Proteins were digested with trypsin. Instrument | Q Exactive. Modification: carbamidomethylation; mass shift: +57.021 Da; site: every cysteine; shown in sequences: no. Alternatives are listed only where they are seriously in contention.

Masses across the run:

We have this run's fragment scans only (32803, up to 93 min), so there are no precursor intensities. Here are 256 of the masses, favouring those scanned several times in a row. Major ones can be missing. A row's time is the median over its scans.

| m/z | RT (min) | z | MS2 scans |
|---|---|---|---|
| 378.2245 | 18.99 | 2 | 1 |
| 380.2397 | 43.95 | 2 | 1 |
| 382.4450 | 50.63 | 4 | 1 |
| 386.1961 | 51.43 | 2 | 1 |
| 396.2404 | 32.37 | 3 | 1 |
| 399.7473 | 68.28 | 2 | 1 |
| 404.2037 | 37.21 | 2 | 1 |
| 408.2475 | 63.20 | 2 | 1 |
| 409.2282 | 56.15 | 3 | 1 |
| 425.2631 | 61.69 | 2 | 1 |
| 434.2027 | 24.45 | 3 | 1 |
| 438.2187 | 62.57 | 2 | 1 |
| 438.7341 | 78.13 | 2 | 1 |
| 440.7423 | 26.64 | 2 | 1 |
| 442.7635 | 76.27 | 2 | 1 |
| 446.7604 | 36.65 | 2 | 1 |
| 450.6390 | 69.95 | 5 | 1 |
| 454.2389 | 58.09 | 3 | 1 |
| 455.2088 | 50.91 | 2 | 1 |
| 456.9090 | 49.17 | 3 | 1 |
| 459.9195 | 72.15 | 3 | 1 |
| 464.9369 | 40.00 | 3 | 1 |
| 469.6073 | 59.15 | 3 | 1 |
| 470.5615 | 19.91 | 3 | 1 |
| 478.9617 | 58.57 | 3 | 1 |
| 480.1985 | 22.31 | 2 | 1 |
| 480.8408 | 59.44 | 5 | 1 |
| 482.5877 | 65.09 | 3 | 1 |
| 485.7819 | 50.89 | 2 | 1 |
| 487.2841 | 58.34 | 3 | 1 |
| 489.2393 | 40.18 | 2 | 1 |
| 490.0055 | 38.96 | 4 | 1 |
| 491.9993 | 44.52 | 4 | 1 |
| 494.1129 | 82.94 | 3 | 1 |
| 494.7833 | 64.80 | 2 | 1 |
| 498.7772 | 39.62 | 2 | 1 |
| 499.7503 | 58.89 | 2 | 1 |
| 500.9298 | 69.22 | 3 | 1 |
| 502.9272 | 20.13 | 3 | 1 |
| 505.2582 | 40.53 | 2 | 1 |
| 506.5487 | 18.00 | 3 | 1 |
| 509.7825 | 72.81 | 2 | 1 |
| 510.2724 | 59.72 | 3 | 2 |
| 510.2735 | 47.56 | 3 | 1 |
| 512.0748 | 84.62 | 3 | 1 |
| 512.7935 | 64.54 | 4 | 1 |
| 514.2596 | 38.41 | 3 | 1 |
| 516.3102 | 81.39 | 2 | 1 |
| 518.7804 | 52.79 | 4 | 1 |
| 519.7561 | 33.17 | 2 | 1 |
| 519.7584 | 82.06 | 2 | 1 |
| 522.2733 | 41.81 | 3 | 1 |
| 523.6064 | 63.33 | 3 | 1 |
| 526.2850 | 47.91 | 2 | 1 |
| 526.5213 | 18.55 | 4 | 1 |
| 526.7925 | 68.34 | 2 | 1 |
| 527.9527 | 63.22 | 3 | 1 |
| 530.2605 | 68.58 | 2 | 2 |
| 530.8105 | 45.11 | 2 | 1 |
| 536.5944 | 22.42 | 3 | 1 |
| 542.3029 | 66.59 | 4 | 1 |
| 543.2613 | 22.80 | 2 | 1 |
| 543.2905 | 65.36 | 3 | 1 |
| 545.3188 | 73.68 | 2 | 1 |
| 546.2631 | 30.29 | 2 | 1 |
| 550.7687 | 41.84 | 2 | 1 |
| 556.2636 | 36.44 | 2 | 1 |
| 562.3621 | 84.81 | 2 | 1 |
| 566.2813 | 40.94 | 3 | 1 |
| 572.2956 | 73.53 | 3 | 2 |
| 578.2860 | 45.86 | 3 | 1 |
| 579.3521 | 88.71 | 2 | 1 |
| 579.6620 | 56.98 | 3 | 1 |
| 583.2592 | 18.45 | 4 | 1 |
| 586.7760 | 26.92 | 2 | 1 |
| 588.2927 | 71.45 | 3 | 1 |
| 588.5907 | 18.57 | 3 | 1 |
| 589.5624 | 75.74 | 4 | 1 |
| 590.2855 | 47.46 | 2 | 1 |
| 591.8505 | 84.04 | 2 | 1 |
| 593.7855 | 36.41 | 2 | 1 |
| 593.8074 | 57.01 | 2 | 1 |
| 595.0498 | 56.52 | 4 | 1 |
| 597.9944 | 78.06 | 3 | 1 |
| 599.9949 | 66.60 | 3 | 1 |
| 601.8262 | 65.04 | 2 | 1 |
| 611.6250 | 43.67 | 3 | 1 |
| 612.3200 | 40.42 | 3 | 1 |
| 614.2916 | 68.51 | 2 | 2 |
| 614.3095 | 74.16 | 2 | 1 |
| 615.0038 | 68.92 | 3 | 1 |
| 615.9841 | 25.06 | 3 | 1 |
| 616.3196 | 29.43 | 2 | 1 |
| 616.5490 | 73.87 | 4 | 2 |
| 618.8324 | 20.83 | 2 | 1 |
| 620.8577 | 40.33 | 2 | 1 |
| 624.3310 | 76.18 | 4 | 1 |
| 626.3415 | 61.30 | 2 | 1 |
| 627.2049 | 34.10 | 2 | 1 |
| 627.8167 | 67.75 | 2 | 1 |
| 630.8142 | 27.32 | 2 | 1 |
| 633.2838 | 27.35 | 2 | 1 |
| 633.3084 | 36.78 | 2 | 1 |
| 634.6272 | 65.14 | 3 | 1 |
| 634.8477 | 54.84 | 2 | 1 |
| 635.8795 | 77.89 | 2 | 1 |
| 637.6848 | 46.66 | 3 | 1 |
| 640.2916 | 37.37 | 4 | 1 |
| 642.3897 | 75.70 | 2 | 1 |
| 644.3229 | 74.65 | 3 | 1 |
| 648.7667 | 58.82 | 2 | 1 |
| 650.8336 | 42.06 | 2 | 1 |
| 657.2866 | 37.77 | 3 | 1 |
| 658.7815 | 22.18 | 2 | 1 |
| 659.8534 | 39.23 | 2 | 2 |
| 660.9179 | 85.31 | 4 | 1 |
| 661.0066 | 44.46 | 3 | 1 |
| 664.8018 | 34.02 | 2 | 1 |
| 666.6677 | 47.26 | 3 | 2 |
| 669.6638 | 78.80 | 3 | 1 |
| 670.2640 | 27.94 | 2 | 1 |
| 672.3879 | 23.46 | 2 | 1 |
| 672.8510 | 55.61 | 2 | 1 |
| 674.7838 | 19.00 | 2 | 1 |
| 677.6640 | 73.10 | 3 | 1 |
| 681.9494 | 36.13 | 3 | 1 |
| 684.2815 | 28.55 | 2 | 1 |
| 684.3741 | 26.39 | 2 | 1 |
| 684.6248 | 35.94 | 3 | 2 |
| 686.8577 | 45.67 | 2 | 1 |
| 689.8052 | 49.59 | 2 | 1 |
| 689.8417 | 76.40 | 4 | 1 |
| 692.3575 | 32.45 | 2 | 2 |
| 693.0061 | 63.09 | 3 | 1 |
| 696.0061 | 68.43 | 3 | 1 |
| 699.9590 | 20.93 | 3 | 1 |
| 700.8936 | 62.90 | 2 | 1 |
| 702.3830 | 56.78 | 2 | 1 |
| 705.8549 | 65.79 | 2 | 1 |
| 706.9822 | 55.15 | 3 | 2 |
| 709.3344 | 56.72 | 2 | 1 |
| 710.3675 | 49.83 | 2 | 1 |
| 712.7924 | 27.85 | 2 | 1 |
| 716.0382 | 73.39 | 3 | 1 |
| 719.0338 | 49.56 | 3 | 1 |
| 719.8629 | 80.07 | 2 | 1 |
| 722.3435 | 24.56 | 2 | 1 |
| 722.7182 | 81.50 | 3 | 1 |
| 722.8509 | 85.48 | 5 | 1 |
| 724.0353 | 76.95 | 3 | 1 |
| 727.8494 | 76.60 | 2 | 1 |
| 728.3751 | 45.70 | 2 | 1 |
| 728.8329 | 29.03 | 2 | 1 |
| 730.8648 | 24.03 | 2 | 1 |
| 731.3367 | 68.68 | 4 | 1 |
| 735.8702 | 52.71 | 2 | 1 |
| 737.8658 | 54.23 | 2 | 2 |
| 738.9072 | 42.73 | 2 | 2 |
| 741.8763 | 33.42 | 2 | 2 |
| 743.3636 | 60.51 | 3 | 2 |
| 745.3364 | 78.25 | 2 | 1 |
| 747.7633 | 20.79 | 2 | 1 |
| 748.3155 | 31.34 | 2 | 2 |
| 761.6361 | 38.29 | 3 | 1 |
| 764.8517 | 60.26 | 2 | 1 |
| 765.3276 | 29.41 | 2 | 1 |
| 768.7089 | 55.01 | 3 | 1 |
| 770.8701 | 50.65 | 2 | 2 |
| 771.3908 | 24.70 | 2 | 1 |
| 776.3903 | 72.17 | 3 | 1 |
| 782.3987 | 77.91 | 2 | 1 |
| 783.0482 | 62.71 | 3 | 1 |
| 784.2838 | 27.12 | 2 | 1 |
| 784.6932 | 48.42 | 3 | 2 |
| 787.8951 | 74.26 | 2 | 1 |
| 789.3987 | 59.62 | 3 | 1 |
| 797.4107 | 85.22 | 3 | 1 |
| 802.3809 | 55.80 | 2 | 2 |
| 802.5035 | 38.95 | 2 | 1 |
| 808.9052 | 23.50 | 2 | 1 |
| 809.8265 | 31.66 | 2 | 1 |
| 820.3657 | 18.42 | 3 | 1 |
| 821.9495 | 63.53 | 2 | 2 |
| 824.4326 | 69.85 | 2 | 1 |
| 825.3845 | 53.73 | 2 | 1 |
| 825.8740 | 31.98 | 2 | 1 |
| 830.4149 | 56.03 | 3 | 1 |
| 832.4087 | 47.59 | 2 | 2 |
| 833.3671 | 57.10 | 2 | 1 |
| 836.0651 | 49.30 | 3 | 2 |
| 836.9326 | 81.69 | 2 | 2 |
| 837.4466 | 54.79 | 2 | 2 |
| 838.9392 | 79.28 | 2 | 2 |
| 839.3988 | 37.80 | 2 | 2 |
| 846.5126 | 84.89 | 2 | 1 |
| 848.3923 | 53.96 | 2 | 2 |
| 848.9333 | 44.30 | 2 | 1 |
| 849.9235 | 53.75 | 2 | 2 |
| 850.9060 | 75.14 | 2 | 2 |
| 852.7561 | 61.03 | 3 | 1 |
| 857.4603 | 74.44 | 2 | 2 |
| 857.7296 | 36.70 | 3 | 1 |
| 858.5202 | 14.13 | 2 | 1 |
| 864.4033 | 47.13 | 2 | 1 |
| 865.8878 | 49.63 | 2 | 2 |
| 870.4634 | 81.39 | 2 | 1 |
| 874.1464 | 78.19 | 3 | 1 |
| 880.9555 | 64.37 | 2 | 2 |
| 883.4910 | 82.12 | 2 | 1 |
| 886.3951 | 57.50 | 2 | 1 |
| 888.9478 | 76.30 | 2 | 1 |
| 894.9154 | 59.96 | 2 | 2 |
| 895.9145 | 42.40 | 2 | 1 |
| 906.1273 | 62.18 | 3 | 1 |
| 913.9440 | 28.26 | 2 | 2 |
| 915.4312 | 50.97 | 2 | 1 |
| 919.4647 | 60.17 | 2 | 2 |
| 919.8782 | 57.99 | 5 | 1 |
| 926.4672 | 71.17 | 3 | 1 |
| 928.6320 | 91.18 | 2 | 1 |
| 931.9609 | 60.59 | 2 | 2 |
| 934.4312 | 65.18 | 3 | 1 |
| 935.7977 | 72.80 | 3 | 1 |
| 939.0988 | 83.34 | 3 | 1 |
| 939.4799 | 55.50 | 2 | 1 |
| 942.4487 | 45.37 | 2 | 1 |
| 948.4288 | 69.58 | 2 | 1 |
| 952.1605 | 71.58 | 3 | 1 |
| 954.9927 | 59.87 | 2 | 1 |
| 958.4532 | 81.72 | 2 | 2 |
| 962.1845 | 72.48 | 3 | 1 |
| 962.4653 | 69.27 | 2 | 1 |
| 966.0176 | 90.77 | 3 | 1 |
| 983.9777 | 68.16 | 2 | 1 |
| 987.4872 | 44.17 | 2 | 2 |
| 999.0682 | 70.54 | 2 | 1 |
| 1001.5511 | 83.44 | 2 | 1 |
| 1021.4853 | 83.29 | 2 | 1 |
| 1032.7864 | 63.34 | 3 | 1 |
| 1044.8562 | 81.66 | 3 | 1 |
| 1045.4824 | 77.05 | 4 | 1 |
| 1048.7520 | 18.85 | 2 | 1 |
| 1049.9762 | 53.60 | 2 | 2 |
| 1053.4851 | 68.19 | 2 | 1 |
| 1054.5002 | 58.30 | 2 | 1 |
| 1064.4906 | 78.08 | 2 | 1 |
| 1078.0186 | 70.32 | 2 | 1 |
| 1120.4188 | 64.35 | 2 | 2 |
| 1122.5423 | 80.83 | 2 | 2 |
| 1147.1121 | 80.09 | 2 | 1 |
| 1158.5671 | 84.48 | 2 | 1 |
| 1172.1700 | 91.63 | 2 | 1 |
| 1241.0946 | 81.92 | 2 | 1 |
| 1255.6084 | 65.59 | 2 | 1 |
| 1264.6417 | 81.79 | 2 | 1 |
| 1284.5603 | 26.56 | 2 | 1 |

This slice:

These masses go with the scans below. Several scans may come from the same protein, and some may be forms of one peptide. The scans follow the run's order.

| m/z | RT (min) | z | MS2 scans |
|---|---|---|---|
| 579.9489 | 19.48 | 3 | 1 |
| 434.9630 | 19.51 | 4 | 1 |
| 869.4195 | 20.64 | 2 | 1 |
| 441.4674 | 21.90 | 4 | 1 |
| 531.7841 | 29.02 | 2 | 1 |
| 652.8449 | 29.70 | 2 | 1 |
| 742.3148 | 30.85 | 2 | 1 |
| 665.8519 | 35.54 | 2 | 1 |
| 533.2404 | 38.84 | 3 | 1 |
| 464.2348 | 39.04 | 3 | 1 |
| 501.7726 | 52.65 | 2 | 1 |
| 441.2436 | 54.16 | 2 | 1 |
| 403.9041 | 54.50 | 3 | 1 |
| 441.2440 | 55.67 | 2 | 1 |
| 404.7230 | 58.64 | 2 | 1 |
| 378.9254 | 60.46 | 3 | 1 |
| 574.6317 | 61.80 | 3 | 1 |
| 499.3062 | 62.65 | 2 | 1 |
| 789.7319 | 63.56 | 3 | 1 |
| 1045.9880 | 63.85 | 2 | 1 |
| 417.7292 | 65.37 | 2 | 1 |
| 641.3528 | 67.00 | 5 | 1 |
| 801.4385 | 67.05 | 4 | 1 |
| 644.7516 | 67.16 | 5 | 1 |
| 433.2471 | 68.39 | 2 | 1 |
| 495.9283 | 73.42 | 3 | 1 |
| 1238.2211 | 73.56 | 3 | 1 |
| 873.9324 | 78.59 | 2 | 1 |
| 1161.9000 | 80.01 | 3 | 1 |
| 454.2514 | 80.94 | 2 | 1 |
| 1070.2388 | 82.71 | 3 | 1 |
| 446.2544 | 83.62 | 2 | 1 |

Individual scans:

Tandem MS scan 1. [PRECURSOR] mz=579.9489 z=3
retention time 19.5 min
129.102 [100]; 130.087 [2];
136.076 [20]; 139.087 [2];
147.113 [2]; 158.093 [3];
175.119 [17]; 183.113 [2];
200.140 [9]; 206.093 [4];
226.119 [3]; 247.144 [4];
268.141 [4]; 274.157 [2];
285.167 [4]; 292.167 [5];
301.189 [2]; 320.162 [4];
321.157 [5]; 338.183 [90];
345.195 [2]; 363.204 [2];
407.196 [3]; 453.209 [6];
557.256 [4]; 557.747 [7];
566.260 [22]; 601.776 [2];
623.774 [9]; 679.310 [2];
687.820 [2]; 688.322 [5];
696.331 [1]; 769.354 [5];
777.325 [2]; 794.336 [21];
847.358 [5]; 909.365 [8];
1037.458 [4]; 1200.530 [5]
Ion assignments: 338.183: y2 | 566.260: y8++ | 136.076: imm Y | 175.119: y1 | 200.140: b2 | 623.774: y9++ | 557.747: y8-NH3++ | 453.209: y3 | 847.358: y6 | 321.157: y2-NH3 | 769.354: y11++ | 292.167: internal KY | 688.322: y10++ isotope | 285.167: internal QR | 557.256: y8-H2O++ | 158.093: y1-NH3 | 407.196: internal YKD | 687.820: y10++ | 679.310: y10-NH3++ | 345.195: b3-H2O | 363.204: b3 | 183.113: b2-NH3
Candidate peptides:
#1 AKYKDQRPCHDYR via the M+1 peak (prob. 0.99)

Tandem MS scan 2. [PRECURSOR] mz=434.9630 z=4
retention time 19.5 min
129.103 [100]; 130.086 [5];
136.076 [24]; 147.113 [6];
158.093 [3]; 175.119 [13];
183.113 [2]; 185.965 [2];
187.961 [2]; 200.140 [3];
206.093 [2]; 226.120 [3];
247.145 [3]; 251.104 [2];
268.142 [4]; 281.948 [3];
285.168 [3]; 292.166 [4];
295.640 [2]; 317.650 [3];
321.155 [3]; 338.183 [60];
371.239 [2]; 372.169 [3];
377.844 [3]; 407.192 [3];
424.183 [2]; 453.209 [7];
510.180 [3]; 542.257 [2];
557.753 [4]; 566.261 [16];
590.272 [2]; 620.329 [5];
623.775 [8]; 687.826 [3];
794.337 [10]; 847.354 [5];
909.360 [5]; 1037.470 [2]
Ion assignments: 338.183: y2 | 136.076: imm Y | 566.261: y8++ | 175.119: y1 | 623.775: y9++ | 453.209: y3 | 847.354: y6 | 557.753: y8-NH3++ | 292.166: internal KY | 200.140: b2 | 407.192: internal YKD | 285.168: internal QR | 321.155: y2-NH3 | 158.093: y1-NH3 | 687.826: y10++ | 377.844: y8+++ | 510.180: internal PCHD | 295.640: y4++ | 183.113: b2-NH3 | 590.272: y4 | 424.183: y6++
Candidate peptides:
#1 AKYKDQRPCHDYR (prob. 0.98)

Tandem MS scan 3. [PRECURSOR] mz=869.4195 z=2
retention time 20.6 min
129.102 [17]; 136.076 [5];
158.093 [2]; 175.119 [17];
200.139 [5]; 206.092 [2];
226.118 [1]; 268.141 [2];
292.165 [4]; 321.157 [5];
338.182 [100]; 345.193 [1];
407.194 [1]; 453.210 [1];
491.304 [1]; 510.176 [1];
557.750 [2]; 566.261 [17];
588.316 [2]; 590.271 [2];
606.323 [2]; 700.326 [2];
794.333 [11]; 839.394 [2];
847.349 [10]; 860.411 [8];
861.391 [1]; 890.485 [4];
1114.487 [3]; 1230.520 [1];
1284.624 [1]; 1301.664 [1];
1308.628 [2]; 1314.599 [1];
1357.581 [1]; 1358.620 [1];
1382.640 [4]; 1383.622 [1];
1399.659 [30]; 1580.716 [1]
Ion assignments: 338.182: y2 | 1399.659: b11 | 175.119: y1 | 566.261: y8++ | 847.349: y6 | 860.411: p-NH3++ | 200.139: b2 | 321.157: y2-NH3 | 136.076: imm Y | 292.165: internal KY | 1382.640: b11-NH3 | 890.485: b7 | 1114.487: y8-NH3 | 557.750: y8-NH3++ | 700.326: b11++ | 606.323: b5 | 158.093: y1-NH3 | 590.271: y4 | 588.316: b5-H2O | 345.193: b3-H2O | 453.210: y3 | 407.194: internal YKD | 510.176: internal PCHD | 1284.624: b10 | 491.304: b4
Candidate peptides:
#1 AKYKDQRPCHDYR via the M+1 peak (prob. 0.99)

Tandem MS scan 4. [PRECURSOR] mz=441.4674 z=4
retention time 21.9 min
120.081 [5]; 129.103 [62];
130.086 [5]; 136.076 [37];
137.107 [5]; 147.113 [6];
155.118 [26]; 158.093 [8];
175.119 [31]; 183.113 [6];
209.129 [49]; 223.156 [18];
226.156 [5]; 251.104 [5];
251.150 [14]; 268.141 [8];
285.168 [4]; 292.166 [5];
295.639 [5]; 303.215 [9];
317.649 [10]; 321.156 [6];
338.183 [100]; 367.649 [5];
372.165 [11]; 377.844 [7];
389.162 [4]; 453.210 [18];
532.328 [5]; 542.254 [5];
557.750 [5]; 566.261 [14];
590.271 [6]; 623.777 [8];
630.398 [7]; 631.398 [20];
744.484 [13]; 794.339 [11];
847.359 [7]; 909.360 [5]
Against scan 2, the neutral mass is about 26.02 Da heavier. Recurring here: scan 2's y2, y3, y4, y4++, y6, y8++, y8+++ and y9++. Moved by the same mass: scan 2's b2 to 226.156.
Ion assignments: 338.183: y2 | 209.129: b2-NH3 | 136.076: imm Y | 175.119: y1 | 453.210: y3 | 566.261: y8++ | 623.777: y9++ | 158.093: y1-NH3 | 377.844: y8+++ | 847.359: y6 | 321.156: y2-NH3 | 590.271: y4 | 226.156: b2 | 292.166: internal KY | 295.639: y4++ | 557.750: y8-NH3++ | 542.254: internal QRPC | 285.168: internal QR
Candidate peptides:
#1 (+26.02)-AKYKDQRPCHDYR (prob. 0.80)

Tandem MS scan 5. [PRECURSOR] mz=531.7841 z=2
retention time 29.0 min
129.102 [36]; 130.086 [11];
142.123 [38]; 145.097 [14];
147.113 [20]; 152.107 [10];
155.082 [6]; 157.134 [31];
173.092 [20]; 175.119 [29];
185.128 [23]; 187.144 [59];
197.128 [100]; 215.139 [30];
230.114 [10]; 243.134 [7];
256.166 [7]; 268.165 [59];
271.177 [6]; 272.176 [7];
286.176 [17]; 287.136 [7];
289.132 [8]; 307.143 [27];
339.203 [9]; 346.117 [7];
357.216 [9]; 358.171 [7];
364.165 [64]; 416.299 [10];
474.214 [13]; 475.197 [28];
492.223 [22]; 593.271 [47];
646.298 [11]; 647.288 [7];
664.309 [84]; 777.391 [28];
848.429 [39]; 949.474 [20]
Ion assignments: 197.128: b2-H2O | 664.309: y6 | 364.165: y3 | 268.165: b3-H2O | 187.144: a2 | 593.271: y5 | 848.429: y8 | 129.102: y1-H2O | 157.134: internal AI-CO | 215.139: b2 | 475.197: y4-NH3 | 777.391: y7 | 307.143: y2 | 185.128: internal AI | 492.223: y4 | 949.474: y9 | 147.113: y1 | 173.092: internal TA | 286.176: b3 | 145.097: internal TA-CO | 474.214: y4-H2O | 646.298: y6-H2O | 130.086: y1-NH3 | 230.114: internal TQ | 357.216: internal TAIA | 289.132: y2-H2O | 346.117: internal QGC | 256.166: internal AIA | 358.171: internal ATQG | 287.136: internal TQG | 155.082: internal TA-H2O
Candidate peptides:
#1 ITAIATQGCK (prob. 0.99)

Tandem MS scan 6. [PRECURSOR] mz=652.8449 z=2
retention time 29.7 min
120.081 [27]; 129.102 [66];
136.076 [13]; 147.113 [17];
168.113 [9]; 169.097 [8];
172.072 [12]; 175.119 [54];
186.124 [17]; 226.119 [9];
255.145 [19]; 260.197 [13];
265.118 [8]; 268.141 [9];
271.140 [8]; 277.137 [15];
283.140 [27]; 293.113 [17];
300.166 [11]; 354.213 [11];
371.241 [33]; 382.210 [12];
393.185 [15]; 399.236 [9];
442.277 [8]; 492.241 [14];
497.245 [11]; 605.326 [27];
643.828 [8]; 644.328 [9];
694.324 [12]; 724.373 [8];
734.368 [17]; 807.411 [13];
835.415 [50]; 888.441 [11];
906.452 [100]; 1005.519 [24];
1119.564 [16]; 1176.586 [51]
Ion assignments: 906.452: y8 | 175.119: y1 | 1176.586: y11 | 835.415: y7 | 371.241: a4 | 605.326: y5 | 283.140: b3-NH3 | 1005.519: y9 | 186.124: b2 | 734.368: y6 | 1119.564: y10 | 492.241: y4 | 172.072: internal GN | 382.210: b4-NH3 | 300.166: b3 | 888.441: y8-H2O | 644.328: p-NH3++ | 168.113: b2-H2O | 399.236: b4 | 169.097: b2-NH3 | 271.140: internal GNV
Candidate peptides:
#1 KGNVATELSTER (prob. 0.99)

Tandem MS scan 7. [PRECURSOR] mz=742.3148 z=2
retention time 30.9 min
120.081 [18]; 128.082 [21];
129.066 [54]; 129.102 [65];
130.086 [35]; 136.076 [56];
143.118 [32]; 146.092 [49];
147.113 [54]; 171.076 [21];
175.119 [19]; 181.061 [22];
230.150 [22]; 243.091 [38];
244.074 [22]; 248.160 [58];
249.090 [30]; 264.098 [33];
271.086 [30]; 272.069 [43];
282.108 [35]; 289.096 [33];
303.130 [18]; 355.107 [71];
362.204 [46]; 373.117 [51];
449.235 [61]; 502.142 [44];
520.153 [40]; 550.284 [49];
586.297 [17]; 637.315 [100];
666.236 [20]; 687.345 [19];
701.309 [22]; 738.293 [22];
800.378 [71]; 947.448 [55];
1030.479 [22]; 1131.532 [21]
Ion assignments: 637.315: y6 | 800.378: y7 | 129.102: y1-H2O | 449.235: y4 | 248.160: y2 | 136.076: imm Y | 947.448: y8 | 147.113: y1 | 373.117: b3-NH3 | 550.284: y5 | 362.204: y3 | 272.069: b2-NH3 | 520.153: b4-NH3 | 130.086: y1-NH3 | 289.096: b2 | 249.090: internal TM(+15.99) | 271.086: b2-H2O | 230.150: y2-H2O | 1030.479: y9-CH4SO | 1131.532: y10-CH4SO | 666.236: b5-H2O | 303.130: internal TSN | 120.081: imm F
Candidate peptides:
#1 QCTM(+15.99)FYSTSNTK (prob. 0.99)

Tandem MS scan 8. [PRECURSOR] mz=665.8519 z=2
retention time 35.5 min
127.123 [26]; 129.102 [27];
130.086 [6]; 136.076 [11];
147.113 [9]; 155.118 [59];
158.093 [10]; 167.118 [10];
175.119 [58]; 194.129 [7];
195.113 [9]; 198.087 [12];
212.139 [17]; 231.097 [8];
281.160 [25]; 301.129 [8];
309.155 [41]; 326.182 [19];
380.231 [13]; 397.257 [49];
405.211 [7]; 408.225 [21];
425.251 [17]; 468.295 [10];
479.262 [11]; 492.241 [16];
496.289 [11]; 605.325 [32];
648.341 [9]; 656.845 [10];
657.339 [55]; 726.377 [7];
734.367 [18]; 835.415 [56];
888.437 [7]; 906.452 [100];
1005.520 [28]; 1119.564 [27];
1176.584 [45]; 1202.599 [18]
Relative to scan 6, this peptide measures about 26.01 Da heavier. The peaks in common include scan 6's y4, y5, y6, y7, y8, y9, y10 and y11. Shifted by that mass: scan 6's b2 to 212.139, b3 to 326.182, b4 to 425.251.
Ion assignments: 906.452: y8 | 155.118: b1 | 175.119: y1 | 835.415: y7 | 657.339: p-NH3++ | 397.257: a4 | 1176.584: y11 | 309.155: b3-NH3 | 605.325: y5 | 1005.520: y9 | 1119.564: y10 | 127.123: a1 | 408.225: b4-NH3 | 326.182: b3 | 734.367: y6 | 425.251: b4 | 212.139: b2 | 492.241: y4 | 496.289: b5 | 479.262: b5-NH3 | 158.093: y1-NH3 | 656.845: p-H2O++ | 468.295: a5 | 195.113: b2-NH3 | 231.097: internal TE | 405.211: y3 | 194.129: b2-H2O | 888.437: y8-H2O | 726.377: b7
Candidate peptides:
#1 (+26.02)-KGNVATELSTER (prob. 0.90)

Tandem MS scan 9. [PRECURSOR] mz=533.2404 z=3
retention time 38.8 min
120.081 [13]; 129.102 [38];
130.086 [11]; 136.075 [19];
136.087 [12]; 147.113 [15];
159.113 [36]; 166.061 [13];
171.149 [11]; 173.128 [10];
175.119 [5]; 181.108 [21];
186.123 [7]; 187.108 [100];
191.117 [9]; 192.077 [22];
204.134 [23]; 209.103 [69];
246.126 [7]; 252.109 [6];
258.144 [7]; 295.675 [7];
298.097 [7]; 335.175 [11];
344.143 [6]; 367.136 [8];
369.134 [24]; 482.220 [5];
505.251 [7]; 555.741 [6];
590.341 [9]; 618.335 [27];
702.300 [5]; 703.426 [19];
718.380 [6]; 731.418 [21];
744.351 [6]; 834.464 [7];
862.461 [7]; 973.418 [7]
Ion assignments: 187.108: y2 | 209.103: b2 | 369.134: b3 | 181.108: a2 | 136.075: imm Y | 367.136: internal HND | 702.300: b6 | 482.220: b4
Candidate peptides:
#1 AHCIYGLHNDETPA (prob. 0.85)

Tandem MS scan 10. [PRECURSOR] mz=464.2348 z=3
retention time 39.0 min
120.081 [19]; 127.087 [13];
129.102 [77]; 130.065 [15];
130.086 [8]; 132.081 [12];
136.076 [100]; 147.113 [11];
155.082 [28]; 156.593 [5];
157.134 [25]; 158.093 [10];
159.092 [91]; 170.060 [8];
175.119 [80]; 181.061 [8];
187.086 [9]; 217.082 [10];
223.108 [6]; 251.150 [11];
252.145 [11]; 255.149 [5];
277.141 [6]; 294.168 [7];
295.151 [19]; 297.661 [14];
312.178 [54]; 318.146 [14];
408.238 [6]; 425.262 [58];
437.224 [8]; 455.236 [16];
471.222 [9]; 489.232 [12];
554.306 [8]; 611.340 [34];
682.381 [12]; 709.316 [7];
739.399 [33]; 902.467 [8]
Ion assignments: 136.076: imm Y | 159.092: imm W | 175.119: y1 | 425.262: y3 | 312.178: y2 | 611.340: y4 | 739.399: y6 | 295.151: y2-NH3 | 297.661: y4-NH3++ | 489.232: b5 | 682.381: y5 | 251.150: internal LH | 158.093: y1-NH3 | 217.082: internal TD | 471.222: b5-H2O | 902.467: y7 | 709.316: b7 | 294.168: y2-H2O | 408.238: y3-NH3 | 156.593: y2++
Candidate peptides:
#1 KTDGSYGAWLHR (prob. 0.99)

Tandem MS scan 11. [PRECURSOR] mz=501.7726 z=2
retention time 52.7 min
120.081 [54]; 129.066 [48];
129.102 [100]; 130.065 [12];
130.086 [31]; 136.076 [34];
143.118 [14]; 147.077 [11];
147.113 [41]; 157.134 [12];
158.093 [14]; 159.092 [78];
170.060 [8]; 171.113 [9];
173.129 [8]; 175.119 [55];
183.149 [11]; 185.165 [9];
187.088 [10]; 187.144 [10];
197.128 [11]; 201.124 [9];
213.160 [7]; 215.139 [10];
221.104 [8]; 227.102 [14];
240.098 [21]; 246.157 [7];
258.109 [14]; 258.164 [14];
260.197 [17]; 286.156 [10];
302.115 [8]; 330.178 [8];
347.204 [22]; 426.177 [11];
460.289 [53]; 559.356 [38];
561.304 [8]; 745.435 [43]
Ion assignments: 159.092: imm W | 175.119: y1 | 460.289: y4 | 745.435: y6 | 559.356: y5 | 347.204: y3 | 240.098: b2-H2O | 158.093: y1-NH3 | 258.109: b2 | 197.128: internal LT-H2O | 426.177: b3-H2O | 215.139: internal LT | 286.156: internal WV | 187.144: internal LT-CO | 185.165: internal VL-CO | 330.178: y3-NH3 | 246.157: y2 | 213.160: internal VL
Candidate peptides:
#1 EQWVLTAR (prob. 0.99)

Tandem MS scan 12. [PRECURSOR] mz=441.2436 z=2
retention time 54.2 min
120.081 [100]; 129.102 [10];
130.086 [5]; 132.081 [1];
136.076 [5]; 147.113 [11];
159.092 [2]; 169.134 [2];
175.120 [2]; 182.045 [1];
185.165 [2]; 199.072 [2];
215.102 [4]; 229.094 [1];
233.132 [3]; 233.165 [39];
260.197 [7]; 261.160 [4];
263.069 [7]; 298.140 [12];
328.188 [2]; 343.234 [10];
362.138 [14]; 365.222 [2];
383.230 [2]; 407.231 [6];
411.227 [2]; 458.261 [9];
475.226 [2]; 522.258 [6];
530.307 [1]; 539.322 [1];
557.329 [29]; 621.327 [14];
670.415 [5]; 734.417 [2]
Ion assignments: 120.081: imm F | 233.165: a2 | 557.329: y5-CH4SO | 621.327: y5 | 362.138: internal VDM(+15.99) | 147.113: y1 | 129.102: y1-H2O | 343.234: y3-CH4SO | 458.261: y4-CH4SO | 260.197: y2 | 263.069: internal DM(+15.99) | 522.258: y4 | 407.231: y3 | 670.415: y6-CH4SO | 130.086: y1-NH3 | 215.102: internal VD | 261.160: b2 | 328.188: internal IVD | 475.226: internal IVDM(+15.99) | 734.417: y6
Candidate peptides:
#1 FIVDM(+15.99)IK (prob. 0.99)

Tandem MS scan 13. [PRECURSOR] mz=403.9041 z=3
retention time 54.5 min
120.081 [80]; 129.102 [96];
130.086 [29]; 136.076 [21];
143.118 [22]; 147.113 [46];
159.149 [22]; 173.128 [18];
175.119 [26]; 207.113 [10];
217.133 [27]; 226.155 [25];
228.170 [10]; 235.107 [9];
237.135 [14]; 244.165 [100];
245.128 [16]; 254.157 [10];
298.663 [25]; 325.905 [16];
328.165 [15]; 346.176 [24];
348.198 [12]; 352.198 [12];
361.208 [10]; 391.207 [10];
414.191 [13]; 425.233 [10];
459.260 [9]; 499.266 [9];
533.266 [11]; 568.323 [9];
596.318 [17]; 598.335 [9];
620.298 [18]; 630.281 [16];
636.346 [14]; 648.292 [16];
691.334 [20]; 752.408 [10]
Ion assignments: 244.165: y2 | 129.102: y1-H2O | 120.081: imm F | 147.113: y1 | 130.086: y1-NH3 | 217.133: a2 | 226.155: y2-H2O | 298.663: b5++ | 346.176: b3 | 596.318: b5 | 245.128: b2 | 328.165: b3-H2O | 237.135: internal HV | 348.198: b6++ | 352.198: internal TLH | 425.233: b8-H2O++ | 568.323: a5 | 459.260: b4 | 499.266: internal FTLH
Candidate peptides:
#1 PFTLHVATVPK (prob. 0.99)

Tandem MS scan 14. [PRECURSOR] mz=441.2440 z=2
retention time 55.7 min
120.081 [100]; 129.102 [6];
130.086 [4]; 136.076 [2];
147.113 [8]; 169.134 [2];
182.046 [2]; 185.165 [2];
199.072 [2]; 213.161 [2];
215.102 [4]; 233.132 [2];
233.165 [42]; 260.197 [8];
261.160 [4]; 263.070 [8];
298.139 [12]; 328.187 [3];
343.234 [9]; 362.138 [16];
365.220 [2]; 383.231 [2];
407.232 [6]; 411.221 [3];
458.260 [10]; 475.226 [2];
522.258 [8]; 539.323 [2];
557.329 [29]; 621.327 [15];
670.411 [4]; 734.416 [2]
The same precursor as scan 12, but 2 min later. Recurring here: scan 12's b2, y1, y2, y3, y4, y5 and y6.
Ion assignments: 120.081: imm F | 233.165: a2 | 557.329: y5-CH4SO | 362.138: internal VDM(+15.99) | 621.327: y5 | 458.260: y4-CH4SO | 343.234: y3-CH4SO | 263.070: internal DM(+15.99) | 147.113: y1 | 260.197: y2 | 522.258: y4 | 407.232: y3 | 129.102: y1-H2O | 215.102: internal VD | 670.411: y6-CH4SO | 261.160: b2 | 130.086: y1-NH3 | 328.187: internal IVD | 734.416: y6 | 185.165: internal IV-CO | 213.161: internal IV
Candidate peptides:
#1 FIVDM(+15.99)IK (prob. 0.99)

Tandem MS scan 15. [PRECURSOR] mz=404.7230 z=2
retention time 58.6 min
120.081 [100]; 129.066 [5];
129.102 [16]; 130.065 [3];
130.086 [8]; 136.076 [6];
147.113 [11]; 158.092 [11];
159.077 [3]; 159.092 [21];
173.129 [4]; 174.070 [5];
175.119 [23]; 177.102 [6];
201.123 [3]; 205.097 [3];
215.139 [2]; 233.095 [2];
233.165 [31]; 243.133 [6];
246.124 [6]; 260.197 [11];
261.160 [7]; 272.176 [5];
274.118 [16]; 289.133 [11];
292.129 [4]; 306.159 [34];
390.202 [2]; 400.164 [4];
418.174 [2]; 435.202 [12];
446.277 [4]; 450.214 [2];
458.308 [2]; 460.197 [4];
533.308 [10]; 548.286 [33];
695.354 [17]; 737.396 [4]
Ion assignments: 120.081: imm F | 159.092: imm W | 274.118: internal GFS-H2O | 129.102: y1-H2O | 147.113: y1 | 260.197: y2 | 533.308: y4 | 130.086: y1-NH3 | 129.066: b2 | 737.396: y6 | 446.277: y3 | 292.129: internal GFS
Candidate peptides:
#1 AGFSWIK (prob. 0.95)

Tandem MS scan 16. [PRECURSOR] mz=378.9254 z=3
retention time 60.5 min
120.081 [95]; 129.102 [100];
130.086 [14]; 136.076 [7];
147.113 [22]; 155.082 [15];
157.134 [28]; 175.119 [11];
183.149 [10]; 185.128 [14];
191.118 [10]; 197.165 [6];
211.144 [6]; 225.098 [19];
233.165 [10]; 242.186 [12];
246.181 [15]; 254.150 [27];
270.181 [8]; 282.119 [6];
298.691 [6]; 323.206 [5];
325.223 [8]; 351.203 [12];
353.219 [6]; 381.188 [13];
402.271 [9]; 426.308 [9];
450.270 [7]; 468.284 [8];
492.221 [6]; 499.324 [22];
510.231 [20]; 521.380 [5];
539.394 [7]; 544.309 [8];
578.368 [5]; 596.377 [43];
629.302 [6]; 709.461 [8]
Ion assignments: 129.102: y1-H2O | 596.377: y6 | 157.134: a2 | 254.150: internal PGV | 499.324: y5 | 147.113: y1 | 246.181: y2 | 185.128: b2 | 130.086: y1-NH3 | 351.203: internal PPGV | 426.308: b4 | 402.271: y4 | 709.461: y7 | 450.270: internal PPGVV | 539.394: b5 | 298.691: y6++ | 353.219: internal PGVV | 521.380: b5-H2O
Candidate peptides:
#1 LALKLPPGVVK (prob. 0.99)

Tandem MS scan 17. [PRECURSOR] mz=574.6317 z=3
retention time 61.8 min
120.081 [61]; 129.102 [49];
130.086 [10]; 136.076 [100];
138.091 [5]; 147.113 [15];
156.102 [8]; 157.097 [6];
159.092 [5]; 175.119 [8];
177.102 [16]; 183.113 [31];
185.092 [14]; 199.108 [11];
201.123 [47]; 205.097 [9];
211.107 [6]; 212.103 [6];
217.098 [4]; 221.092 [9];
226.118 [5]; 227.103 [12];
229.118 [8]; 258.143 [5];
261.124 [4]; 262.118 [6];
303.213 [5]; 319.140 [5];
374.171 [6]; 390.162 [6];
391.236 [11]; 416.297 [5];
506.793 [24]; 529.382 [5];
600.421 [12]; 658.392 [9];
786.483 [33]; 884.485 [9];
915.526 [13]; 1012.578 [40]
Ion assignments: 136.076: imm Y | 120.081: imm F | 129.102: y1-H2O | 201.123: a2 | 1012.578: y9 | 786.483: y7 | 506.793: y9++ | 177.102: internal GF-CO | 147.113: y1 | 915.526: y8 | 227.103: internal PE | 600.421: y5 | 199.108: internal PE-CO | 130.086: y1-NH3 | 221.092: internal YG | 205.097: internal GF | 229.118: b2 | 262.118: internal FN | 374.171: b3-H2O | 211.107: b2-H2O | 212.103: internal NP | 319.140: internal GFN | 416.297: y3 | 529.382: y4 | 303.213: y2
Candidate peptides:
#1 EVYGFNPEGEALLRK (prob. 0.99)

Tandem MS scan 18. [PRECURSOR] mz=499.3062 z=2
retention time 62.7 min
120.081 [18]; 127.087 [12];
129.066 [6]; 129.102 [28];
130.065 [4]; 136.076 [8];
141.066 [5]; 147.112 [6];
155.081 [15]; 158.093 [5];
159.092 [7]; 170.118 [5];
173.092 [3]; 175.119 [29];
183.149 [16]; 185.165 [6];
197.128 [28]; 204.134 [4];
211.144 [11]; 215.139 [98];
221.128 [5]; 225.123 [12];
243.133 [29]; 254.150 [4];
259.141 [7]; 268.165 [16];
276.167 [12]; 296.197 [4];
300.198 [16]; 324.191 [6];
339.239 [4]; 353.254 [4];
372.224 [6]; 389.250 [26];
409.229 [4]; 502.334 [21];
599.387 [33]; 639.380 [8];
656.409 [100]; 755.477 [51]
Ion assignments: 656.409: y6 | 215.139: a2 | 755.477: y7 | 599.387: y5 | 175.119: y1 | 243.133: b2 | 389.250: y3 | 502.334: y4 | 183.149: internal PL-CO | 268.165: internal GPL | 300.198: y5++ | 155.081: internal GP | 276.167: y2 | 225.123: b2-H2O | 127.087: internal GP-CO | 211.144: internal PL | 639.380: y6-NH3 | 259.141: y2-NH3 | 372.224: y3-NH3 | 324.191: b3-H2O | 158.093: y1-NH3 | 254.150: internal VGP
Candidate peptides:
#1 ELVGPLLTR (prob. 0.99)

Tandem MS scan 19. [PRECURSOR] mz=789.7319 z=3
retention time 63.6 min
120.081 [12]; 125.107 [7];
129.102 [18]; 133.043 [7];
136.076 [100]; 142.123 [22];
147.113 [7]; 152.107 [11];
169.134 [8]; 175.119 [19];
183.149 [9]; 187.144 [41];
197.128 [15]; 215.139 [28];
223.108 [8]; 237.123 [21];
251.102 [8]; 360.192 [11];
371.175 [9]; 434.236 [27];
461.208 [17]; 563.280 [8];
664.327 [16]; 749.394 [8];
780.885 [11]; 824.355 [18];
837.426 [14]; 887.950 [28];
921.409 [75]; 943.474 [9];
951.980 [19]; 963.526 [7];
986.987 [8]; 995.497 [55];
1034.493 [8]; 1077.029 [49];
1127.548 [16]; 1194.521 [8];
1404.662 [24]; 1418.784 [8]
Ion assignments: 136.076: imm Y | 921.409: y8 | 995.497: y17++ | 1077.029: y18++ | 187.144: a2 | 887.950: y15++ | 215.139: b2 | 434.236: y4 | 1404.662: y12 | 951.980: y16++ | 175.119: y1 | 824.355: y7 | 461.208: y8++ | 664.327: y6 | 1127.548: y19++ | 197.128: b2-H2O | 837.426: y14++ | 360.192: b3-H2O | 780.885: y13++ | 371.175: internal PIC | 943.474: y16-NH3++ | 1034.493: y9 | 563.280: y5 | 251.102: internal YS | 1194.521: y10 | 223.108: internal YS-CO | 986.987: b17-H2O++ | 963.526: b8 | 133.043: imm C(cam)
Candidate peptides:
#1 LTYSQTLRPICLPCTEGTTR (prob. 0.99)

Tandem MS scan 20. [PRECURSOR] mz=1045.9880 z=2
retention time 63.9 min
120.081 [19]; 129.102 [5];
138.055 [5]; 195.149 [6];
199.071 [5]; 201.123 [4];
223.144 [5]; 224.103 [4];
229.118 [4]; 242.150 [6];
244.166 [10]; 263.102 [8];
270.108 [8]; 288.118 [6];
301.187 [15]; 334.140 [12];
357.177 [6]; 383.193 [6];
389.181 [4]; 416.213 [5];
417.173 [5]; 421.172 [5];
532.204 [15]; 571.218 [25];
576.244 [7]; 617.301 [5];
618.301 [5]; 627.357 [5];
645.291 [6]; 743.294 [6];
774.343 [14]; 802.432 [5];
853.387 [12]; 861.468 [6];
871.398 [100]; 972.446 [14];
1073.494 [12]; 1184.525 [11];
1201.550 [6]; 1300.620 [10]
Ion assignments: 871.398: y8 | 571.218: internal PPTCD | 120.081: imm F | 532.204: b5-H2O | 301.187: y3 | 774.343: y7 | 972.446: y9 | 334.140: internal AFD | 853.387: y8-H2O | 1073.494: y10 | 1184.525: y11-NH3 | 244.166: y2 | 1300.620: y12 | 263.102: internal FD | 270.108: b3-H2O | 576.244: y5 | 242.150: internal LQ | 1201.550: y11 | 288.118: b3 | 357.177: internal DLQ | 645.291: b6-H2O | 199.071: b2-H2O | 129.102: y1-H2O | 416.213: y4 | 421.172: internal SAFD | 417.173: b4-H2O | 201.123: internal DL-CO | 229.118: internal DL
Candidate peptides:
#1 ESAFDLQVQTTPPTCDGPK (prob. 0.99)

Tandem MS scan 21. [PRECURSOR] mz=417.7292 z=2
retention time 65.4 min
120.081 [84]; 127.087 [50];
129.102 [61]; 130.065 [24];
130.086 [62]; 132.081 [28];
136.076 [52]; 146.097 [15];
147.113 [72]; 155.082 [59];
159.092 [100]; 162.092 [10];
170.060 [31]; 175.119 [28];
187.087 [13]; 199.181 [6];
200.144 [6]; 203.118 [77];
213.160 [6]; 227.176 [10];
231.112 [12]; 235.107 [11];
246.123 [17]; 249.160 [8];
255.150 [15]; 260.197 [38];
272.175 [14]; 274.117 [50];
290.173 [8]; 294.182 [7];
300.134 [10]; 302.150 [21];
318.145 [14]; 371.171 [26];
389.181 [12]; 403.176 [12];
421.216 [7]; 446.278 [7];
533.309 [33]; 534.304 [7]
Compared with scan 15, this peptide measures about 26.01 Da heavier. The peaks in common include scan 15's y1, y2, y3 and y4. Moved by the same mass: that scan's b2 to 155.082.
Ion assignments: 159.092: imm W | 120.081: imm F | 147.113: y1 | 130.086: y1-NH3 | 129.102: y1-H2O | 155.082: b2 | 127.087: a2 | 274.117: internal SW | 260.197: y2 | 533.309: y4 | 371.171: b4-H2O | 302.150: b3 | 246.123: internal SW-CO | 389.181: b4 | 235.107: internal FS | 446.278: y3
Candidate peptides:
#1 (+26.02)-AGFSWIK (prob. 0.85)

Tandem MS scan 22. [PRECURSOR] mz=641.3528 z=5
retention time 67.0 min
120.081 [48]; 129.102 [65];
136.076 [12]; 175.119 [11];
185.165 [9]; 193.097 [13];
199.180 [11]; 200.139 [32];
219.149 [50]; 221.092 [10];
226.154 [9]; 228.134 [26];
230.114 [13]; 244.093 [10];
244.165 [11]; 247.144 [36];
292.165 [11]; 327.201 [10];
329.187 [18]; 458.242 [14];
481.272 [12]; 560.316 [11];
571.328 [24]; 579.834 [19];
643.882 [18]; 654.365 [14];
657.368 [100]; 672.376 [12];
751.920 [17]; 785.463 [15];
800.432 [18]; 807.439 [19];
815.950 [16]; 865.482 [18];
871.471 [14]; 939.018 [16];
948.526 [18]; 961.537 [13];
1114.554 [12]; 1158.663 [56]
Ion assignments: 657.368: y6 | 1158.663: y10 | 219.149: internal VF-CO | 120.081: imm F | 247.144: internal VF | 200.139: internal NI-CO | 228.134: internal NI | 571.328: b5 | 807.439: y14-NH3++ | 579.834: y10++ | 643.882: y11++ | 800.432: b7 | 865.482: y15++ | 948.526: y8 | 329.187: y6++ | 751.920: y13++ | 939.018: y16++ | 815.950: y14++ | 785.463: y7 | 654.365: b6-H2O | 871.471: b8 | 458.242: b4 | 230.114: internal TQ | 672.376: b6 | 1114.554: b10 | 136.076: imm Y | 175.119: y1 | 560.316: y5 | 292.165: internal YK | 244.093: internal EN | 327.201: internal NIV | 226.154: b2
Candidate peptides:
#1 KPMTITQAENIVFVQTDKPIYKPGQTVR (prob. 0.99)

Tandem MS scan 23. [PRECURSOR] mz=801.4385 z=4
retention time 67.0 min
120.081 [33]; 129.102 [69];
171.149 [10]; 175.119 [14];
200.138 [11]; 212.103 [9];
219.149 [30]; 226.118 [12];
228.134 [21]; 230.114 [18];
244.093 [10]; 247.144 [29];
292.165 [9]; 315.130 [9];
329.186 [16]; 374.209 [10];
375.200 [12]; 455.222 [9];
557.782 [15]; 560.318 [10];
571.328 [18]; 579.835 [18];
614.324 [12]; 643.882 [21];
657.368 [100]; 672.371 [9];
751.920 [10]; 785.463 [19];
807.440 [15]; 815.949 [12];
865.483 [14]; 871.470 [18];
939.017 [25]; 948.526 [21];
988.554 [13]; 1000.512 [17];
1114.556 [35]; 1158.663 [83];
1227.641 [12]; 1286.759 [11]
The same neutral mass as scan 22, in a different charge state and at about the same time. The peaks in common include that scan's y8, y10, y10++, y11++, y13++, y14++, y15++ and y16++.
Ion assignments: 657.368: y6 | 1158.663: y10 | 1114.556: b10 | 120.081: imm F | 219.149: internal VF-CO | 247.144: internal VF | 939.017: y16++ | 643.882: y11++ | 948.526: y8 | 228.134: internal NI | 785.463: y7 | 871.470: b8 | 579.835: y10++ | 230.114: internal TQ | 571.328: b5 | 1000.512: b9 | 329.186: y6++ | 557.782: b10++ | 807.440: y14-NH3++ | 865.483: y15++ | 175.119: y1 | 988.554: y17++ | 614.324: b11++ | 815.949: y14++ | 375.200: internal FVQ | 1227.641: b11 | 1286.759: y11 | 200.138: internal NI-CO | 374.209: internal PIY | 560.318: y5 | 244.093: internal EN | 751.920: y13++ | 212.103: internal TQ-H2O | 315.130: internal AEN | 672.371: b6 | 292.165: internal YK
Candidate peptides:
#1 KPMTITQAENIVFVQTDKPIYKPGQTVR (prob. 0.99)

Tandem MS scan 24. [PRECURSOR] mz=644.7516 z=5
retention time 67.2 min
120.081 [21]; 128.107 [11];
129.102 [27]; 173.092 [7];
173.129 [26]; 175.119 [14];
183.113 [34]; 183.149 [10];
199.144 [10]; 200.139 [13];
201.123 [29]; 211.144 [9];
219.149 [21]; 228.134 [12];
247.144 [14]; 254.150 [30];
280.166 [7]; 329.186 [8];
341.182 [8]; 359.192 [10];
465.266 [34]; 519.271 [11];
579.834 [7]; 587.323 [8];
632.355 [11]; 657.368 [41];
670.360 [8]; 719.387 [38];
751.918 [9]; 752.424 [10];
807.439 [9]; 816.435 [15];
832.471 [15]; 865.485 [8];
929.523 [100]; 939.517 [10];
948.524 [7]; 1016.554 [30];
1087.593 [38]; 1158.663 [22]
Ion assignments: 657.368: y6 | 1158.663: y10 | 120.081: imm F | 816.435: b7 | 175.119: y1 | 752.424: y13++ isotope | 751.918: y13++ | 807.439: y14-NH3++ | 670.360: b6-H2O | 329.186: y6++ | 341.182: internal DKP | 587.323: b5 | 865.485: y15++ | 948.524: y8 | 579.834: y10++
Candidate peptides:
#1 KPM(+15.99)TITQAENIVFVQTDKPIYKPGQTVR via the M+1 peak (prob. 0.85)

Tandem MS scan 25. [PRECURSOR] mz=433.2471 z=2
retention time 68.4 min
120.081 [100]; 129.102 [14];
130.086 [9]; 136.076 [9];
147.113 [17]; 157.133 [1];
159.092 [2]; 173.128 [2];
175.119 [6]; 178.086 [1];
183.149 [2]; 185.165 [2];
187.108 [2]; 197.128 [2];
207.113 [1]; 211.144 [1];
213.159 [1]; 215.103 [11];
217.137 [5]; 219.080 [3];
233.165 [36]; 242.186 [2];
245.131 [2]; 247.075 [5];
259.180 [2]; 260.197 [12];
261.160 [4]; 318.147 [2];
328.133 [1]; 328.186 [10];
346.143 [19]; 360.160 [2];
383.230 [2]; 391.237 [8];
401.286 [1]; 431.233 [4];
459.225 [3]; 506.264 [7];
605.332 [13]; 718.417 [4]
Against scan 12, this peptide measures about 15.99 Da lighter. The peaks in common include that scan's b2, y1 and y2. Moved by the same mass: scan 12's y3 to 391.237, y4 to 506.264, y5 to 605.332, y6 to 718.417.
Ion assignments: 120.081: imm F | 233.165: a2 | 346.143: internal VDM | 147.113: y1 | 129.102: y1-H2O | 605.332: y5 | 260.197: y2 | 215.103: internal VD | 328.186: internal IVD | 130.086: y1-NH3 | 391.237: y3 | 506.264: y4 | 217.137: internal MI-CO | 247.075: internal DM | 261.160: b2 | 718.417: y6 | 459.225: internal IVDM | 219.080: internal DM-CO | 185.165: internal IV-CO | 242.186: y2-H2O | 187.108: internal VD-CO | 360.160: internal DMI | 245.131: internal MI | 213.159: internal IV
Candidate peptides:
#1 FIVDMIK (prob. 0.99)

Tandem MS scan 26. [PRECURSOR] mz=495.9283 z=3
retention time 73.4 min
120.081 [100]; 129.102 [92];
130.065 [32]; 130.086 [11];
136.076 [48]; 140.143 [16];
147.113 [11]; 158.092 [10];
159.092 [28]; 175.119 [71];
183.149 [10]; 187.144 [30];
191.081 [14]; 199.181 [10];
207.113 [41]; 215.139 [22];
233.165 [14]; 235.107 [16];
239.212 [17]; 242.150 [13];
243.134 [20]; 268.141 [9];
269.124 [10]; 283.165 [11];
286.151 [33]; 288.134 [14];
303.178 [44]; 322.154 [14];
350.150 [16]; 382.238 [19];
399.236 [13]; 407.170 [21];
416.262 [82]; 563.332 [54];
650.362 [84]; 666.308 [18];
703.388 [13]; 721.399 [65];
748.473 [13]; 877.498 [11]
Ion assignments: 120.081: imm F | 650.362: y5 | 416.262: y3 | 175.119: y1 | 721.399: y6 | 563.332: y4 | 136.076: imm Y | 303.178: y2 | 207.113: internal SF-CO | 286.151: y2-NH3 | 159.092: imm W | 407.170: internal YWG | 666.308: b5 | 350.150: internal YW | 235.107: internal SF | 322.154: internal YW-CO | 703.388: y6-H2O | 242.150: internal LQ | 399.236: y3-NH3 | 877.498: y8 | 158.092: y1-NH3
Candidate peptides:
#1 MKYWGVASFLQR (prob. 0.98)

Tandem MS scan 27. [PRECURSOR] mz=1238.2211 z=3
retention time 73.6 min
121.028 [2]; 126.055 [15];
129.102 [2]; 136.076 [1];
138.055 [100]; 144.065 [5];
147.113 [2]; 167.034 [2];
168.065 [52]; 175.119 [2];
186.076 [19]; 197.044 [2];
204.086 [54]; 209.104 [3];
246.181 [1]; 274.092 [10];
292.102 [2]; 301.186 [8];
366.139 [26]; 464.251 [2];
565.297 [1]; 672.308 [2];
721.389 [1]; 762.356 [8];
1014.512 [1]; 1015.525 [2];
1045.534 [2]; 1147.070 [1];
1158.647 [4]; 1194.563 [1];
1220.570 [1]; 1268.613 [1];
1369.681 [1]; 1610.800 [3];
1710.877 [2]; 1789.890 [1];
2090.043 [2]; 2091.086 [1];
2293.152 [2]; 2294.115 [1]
Ion assignments: 138.055: ox HexNAc fragment | 204.086: ox HexNAc | 168.065: ox HexNAc-2H2O | 366.139: ox HexHexNAc | 186.076: ox HexNAc-H2O | 301.186: y3 | 144.065: ox HexNAc fragment | 2293.152: Y1 | 129.102: y1-H2O | 147.113: y1 | 1045.534: Y0++ | 464.251: y4 | 2090.043: Y0 | 721.389: y7 | 1268.613: y12 | 565.297: y5 | 1369.681: b12 | 1789.890: b16 | 136.076: imm Y | 1147.070: Y1++
Candidate peptides:
#1 KAFITNFSMTIDGVTYPGK plus an N-glycan near 1623 Da; its composition is open (prob. 0.90)

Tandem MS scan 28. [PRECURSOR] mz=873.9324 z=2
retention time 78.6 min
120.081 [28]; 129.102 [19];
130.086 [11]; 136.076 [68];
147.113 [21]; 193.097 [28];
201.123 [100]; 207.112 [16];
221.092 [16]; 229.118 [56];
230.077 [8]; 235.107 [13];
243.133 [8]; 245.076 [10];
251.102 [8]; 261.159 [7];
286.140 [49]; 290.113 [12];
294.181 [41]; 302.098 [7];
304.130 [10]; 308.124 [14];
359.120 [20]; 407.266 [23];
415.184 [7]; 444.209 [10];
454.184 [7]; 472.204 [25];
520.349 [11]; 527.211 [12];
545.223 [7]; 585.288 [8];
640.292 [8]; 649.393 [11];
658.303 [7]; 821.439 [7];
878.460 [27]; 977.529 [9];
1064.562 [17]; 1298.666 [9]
Ion assignments: 201.123: a2 | 136.076: imm Y | 229.118: b2 | 286.140: b3 | 294.181: y2 | 120.081: imm F | 193.097: internal GY-CO | 878.460: y8 | 407.266: y3 | 147.113: y1 | 359.120: internal GGDE | 129.102: y1-H2O | 1064.562: y10 | 221.092: internal GY | 207.112: internal SF-CO | 308.124: internal GYS | 235.107: internal SF | 290.113: internal GYS-H2O | 649.393: y5 | 520.349: y4 | 130.086: y1-NH3 | 245.076: internal DE | 977.529: y9 | 1298.666: y12 | 251.102: internal YS | 230.077: internal GGD | 243.133: internal EI | 261.159: internal IF | 415.184: internal GDEI | 821.439: y7 | 302.098: internal GDE
Candidate peptides:
#1 DIGYSFSVGGDEIIFK (prob. 0.99)

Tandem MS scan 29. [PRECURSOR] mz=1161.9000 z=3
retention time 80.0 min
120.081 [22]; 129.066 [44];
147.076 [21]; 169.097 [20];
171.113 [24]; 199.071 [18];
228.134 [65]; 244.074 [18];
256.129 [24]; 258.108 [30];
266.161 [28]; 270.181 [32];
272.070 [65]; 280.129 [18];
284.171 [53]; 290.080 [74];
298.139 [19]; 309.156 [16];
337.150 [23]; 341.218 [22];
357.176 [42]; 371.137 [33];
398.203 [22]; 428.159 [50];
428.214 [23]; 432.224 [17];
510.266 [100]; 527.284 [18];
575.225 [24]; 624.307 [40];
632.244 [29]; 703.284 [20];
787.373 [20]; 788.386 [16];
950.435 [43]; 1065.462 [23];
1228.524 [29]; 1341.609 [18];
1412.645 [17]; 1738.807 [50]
Ion assignments: 510.266: y4 | 290.080: b2 | 272.070: b2-H2O | 228.134: internal VQ | 284.171: y2 | 428.159: b4-H2O | 1738.807: y15 | 129.066: internal GA | 950.435: y7 | 357.176: internal VQE | 624.307: y5 | 371.137: b3-H2O | 270.181: internal VAV | 258.108: internal QE | 1228.524: y9 | 632.244: b6-H2O | 266.161: y2-H2O | 256.129: internal PAS | 171.113: internal AV | 575.225: b5-H2O | 428.214: internal AVQE | 1065.462: y8 | 120.081: imm F | 398.203: internal PASAA | 341.218: internal LVQ | 787.373: y6 | 169.097: internal PA | 703.284: b7-H2O | 1341.609: y10 | 1412.645: y11
Candidate peptides:
#1 ECVGFGAVQEVAVGLVQPASAALYDYYNPEHK via the M+2 peak (prob. 0.90)

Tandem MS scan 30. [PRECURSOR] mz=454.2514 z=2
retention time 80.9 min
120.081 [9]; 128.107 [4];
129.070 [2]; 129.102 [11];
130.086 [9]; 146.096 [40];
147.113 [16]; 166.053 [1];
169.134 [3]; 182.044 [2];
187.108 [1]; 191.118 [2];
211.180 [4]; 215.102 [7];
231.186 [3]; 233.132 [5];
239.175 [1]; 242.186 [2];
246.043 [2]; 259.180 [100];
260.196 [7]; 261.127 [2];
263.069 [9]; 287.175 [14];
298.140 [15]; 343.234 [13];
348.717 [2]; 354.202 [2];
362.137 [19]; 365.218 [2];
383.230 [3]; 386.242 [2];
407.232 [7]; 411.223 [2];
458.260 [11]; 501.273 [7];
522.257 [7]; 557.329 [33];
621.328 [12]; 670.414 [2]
Relative to scan 14, the neutral mass is about 26.01 Da heavier. Recurring here: that scan's y1, y2, y3, y4 and y5. Moved by the same mass: that scan's b2 to 287.175.
Ion assignments: 259.180: a2 | 146.096: a1 | 557.329: y5-CH4SO | 362.137: internal VDM(+15.99) | 147.113: y1 | 287.175: b2 | 343.234: y3-CH4SO | 621.328: y5 | 129.102: y1-H2O | 458.260: y4-CH4SO | 120.081: imm F | 130.086: y1-NH3 | 263.069: internal DM(+15.99) | 260.196: y2 | 407.232: y3 | 501.273: b4 | 215.102: internal VD | 522.257: y4 | 233.132: internal M(+15.99)I-CO | 242.186: y2-H2O | 386.242: b3 | 261.127: internal M(+15.99)I | 670.414: y6-CH4SO | 187.108: internal VD-CO
Candidate peptides:
#1 (+26.02)-FIVDM(+15.99)IK (prob. 0.85)

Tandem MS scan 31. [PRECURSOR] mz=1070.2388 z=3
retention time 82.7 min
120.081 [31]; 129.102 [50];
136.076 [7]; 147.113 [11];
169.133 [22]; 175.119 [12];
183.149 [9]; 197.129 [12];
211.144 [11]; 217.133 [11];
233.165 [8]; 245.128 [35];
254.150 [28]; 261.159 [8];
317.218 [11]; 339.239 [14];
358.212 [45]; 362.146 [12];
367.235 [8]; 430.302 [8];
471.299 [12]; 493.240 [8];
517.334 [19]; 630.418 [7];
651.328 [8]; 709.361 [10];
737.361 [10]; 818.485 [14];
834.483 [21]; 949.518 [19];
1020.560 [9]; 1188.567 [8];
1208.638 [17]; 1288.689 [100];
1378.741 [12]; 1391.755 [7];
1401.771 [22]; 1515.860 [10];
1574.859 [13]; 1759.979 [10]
Ion assignments: 129.102: y1-H2O | 120.081: imm F | 254.150: internal PVG | 517.334: y5 | 949.518: y9 | 1208.638: y12 | 818.485: y8 | 1574.859: y16 | 1378.741: y14 | 147.113: y1 | 317.218: y3 | 1020.560: y10 | 430.302: y4 | 1188.567: b11 | 651.328: b12++ | 367.235: internal PVGI | 630.418: y6
Candidate peptides:
#1 ALKDQANAFDNIFIAPVGISTAMGMISLGLK via the M+2 peak (prob. 0.90)

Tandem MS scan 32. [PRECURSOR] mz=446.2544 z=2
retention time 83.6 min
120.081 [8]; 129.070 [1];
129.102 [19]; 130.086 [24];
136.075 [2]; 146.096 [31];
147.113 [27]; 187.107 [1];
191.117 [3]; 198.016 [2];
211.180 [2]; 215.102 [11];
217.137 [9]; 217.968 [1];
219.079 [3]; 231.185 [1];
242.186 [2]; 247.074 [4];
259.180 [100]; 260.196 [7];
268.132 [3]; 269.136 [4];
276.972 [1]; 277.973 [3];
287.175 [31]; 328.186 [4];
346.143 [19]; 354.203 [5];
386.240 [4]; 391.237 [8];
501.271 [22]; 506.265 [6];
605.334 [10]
Against scan 30, the neutral mass is about 15.99 Da lighter. Recurring here: scan 30's b2, b3, b4, y1 and y2. Moved by the same mass: scan 30's y3 to 391.237, y4 to 506.265, y5 to 605.334.
Ion assignments: 259.180: a2 | 146.096: a1 | 287.175: b2 | 147.113: y1 | 130.086: y1-NH3 | 501.271: b4 | 129.102: y1-H2O | 346.143: internal VDM | 215.102: internal VD | 605.334: y5 | 391.237: y3 | 120.081: imm F | 260.196: y2 | 506.265: y4 | 247.074: internal DM | 386.240: b3 | 328.186: internal IVD | 219.079: internal DM-CO | 242.186: y2-H2O | 187.107: internal VD-CO
Candidate peptides:
#1 (+26.02)-FIVDMIK (prob. 0.90)

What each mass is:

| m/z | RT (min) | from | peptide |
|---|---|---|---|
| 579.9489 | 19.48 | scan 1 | AKYKDQRPCHDYR via the M+1 peak |
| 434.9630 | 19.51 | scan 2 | AKYKDQRPCHDYR |
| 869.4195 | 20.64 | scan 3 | AKYKDQRPCHDYR via the M+1 peak |
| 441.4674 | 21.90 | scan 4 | (+26.02)-AKYKDQRPCHDYR (uncertain) |
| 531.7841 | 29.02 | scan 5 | ITAIATQGCK |
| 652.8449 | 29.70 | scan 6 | KGNVATELSTER |
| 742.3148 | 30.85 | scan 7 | QCTM(+15.99)FYSTSNTK |
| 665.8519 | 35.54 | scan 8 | (+26.02)-KGNVATELSTER |
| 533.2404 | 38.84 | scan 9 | AHCIYGLHNDETPA |
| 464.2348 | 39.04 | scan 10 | KTDGSYGAWLHR |
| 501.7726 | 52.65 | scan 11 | EQWVLTAR |
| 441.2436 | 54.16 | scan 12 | FIVDM(+15.99)IK |
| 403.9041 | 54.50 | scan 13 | PFTLHVATVPK |
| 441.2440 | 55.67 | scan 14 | FIVDM(+15.99)IK |
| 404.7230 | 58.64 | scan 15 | AGFSWIK |
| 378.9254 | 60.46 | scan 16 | LALKLPPGVVK |
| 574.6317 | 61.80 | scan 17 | EVYGFNPEGEALLRK |
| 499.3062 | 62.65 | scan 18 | ELVGPLLTR |
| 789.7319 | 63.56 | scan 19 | LTYSQTLRPICLPCTEGTTR |
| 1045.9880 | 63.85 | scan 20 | ESAFDLQVQTTPPTCDGPK |
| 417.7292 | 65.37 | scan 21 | (+26.02)-AGFSWIK |
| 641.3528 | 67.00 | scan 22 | KPMTITQAENIVFVQTDKPIYKPGQTVR |
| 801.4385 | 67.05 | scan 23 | KPMTITQAENIVFVQTDKPIYKPGQTVR |
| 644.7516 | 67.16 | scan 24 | KPM(+15.99)TITQAENIVFVQTDKPIYKPGQTVR via the M+1 peak |
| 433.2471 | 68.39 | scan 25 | FIVDMIK |
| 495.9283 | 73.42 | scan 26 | MKYWGVASFLQR |
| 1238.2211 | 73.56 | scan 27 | KAFITNFSMTIDGVTYPGK with an N-glycan of about 1623 Da, composition not settled |
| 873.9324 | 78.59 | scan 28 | DIGYSFSVGGDEIIFK |
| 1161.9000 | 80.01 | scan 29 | ECVGFGAVQEVAVGLVQPASAALYDYYNPEHK via the M+2 peak |
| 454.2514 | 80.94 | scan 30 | (+26.02)-FIVDM(+15.99)IK |
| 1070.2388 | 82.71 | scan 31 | ALKDQANAFDNIFIAPVGISTAMGMISLGLK via the M+2 peak |
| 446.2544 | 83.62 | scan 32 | (+26.02)-FIVDMIK |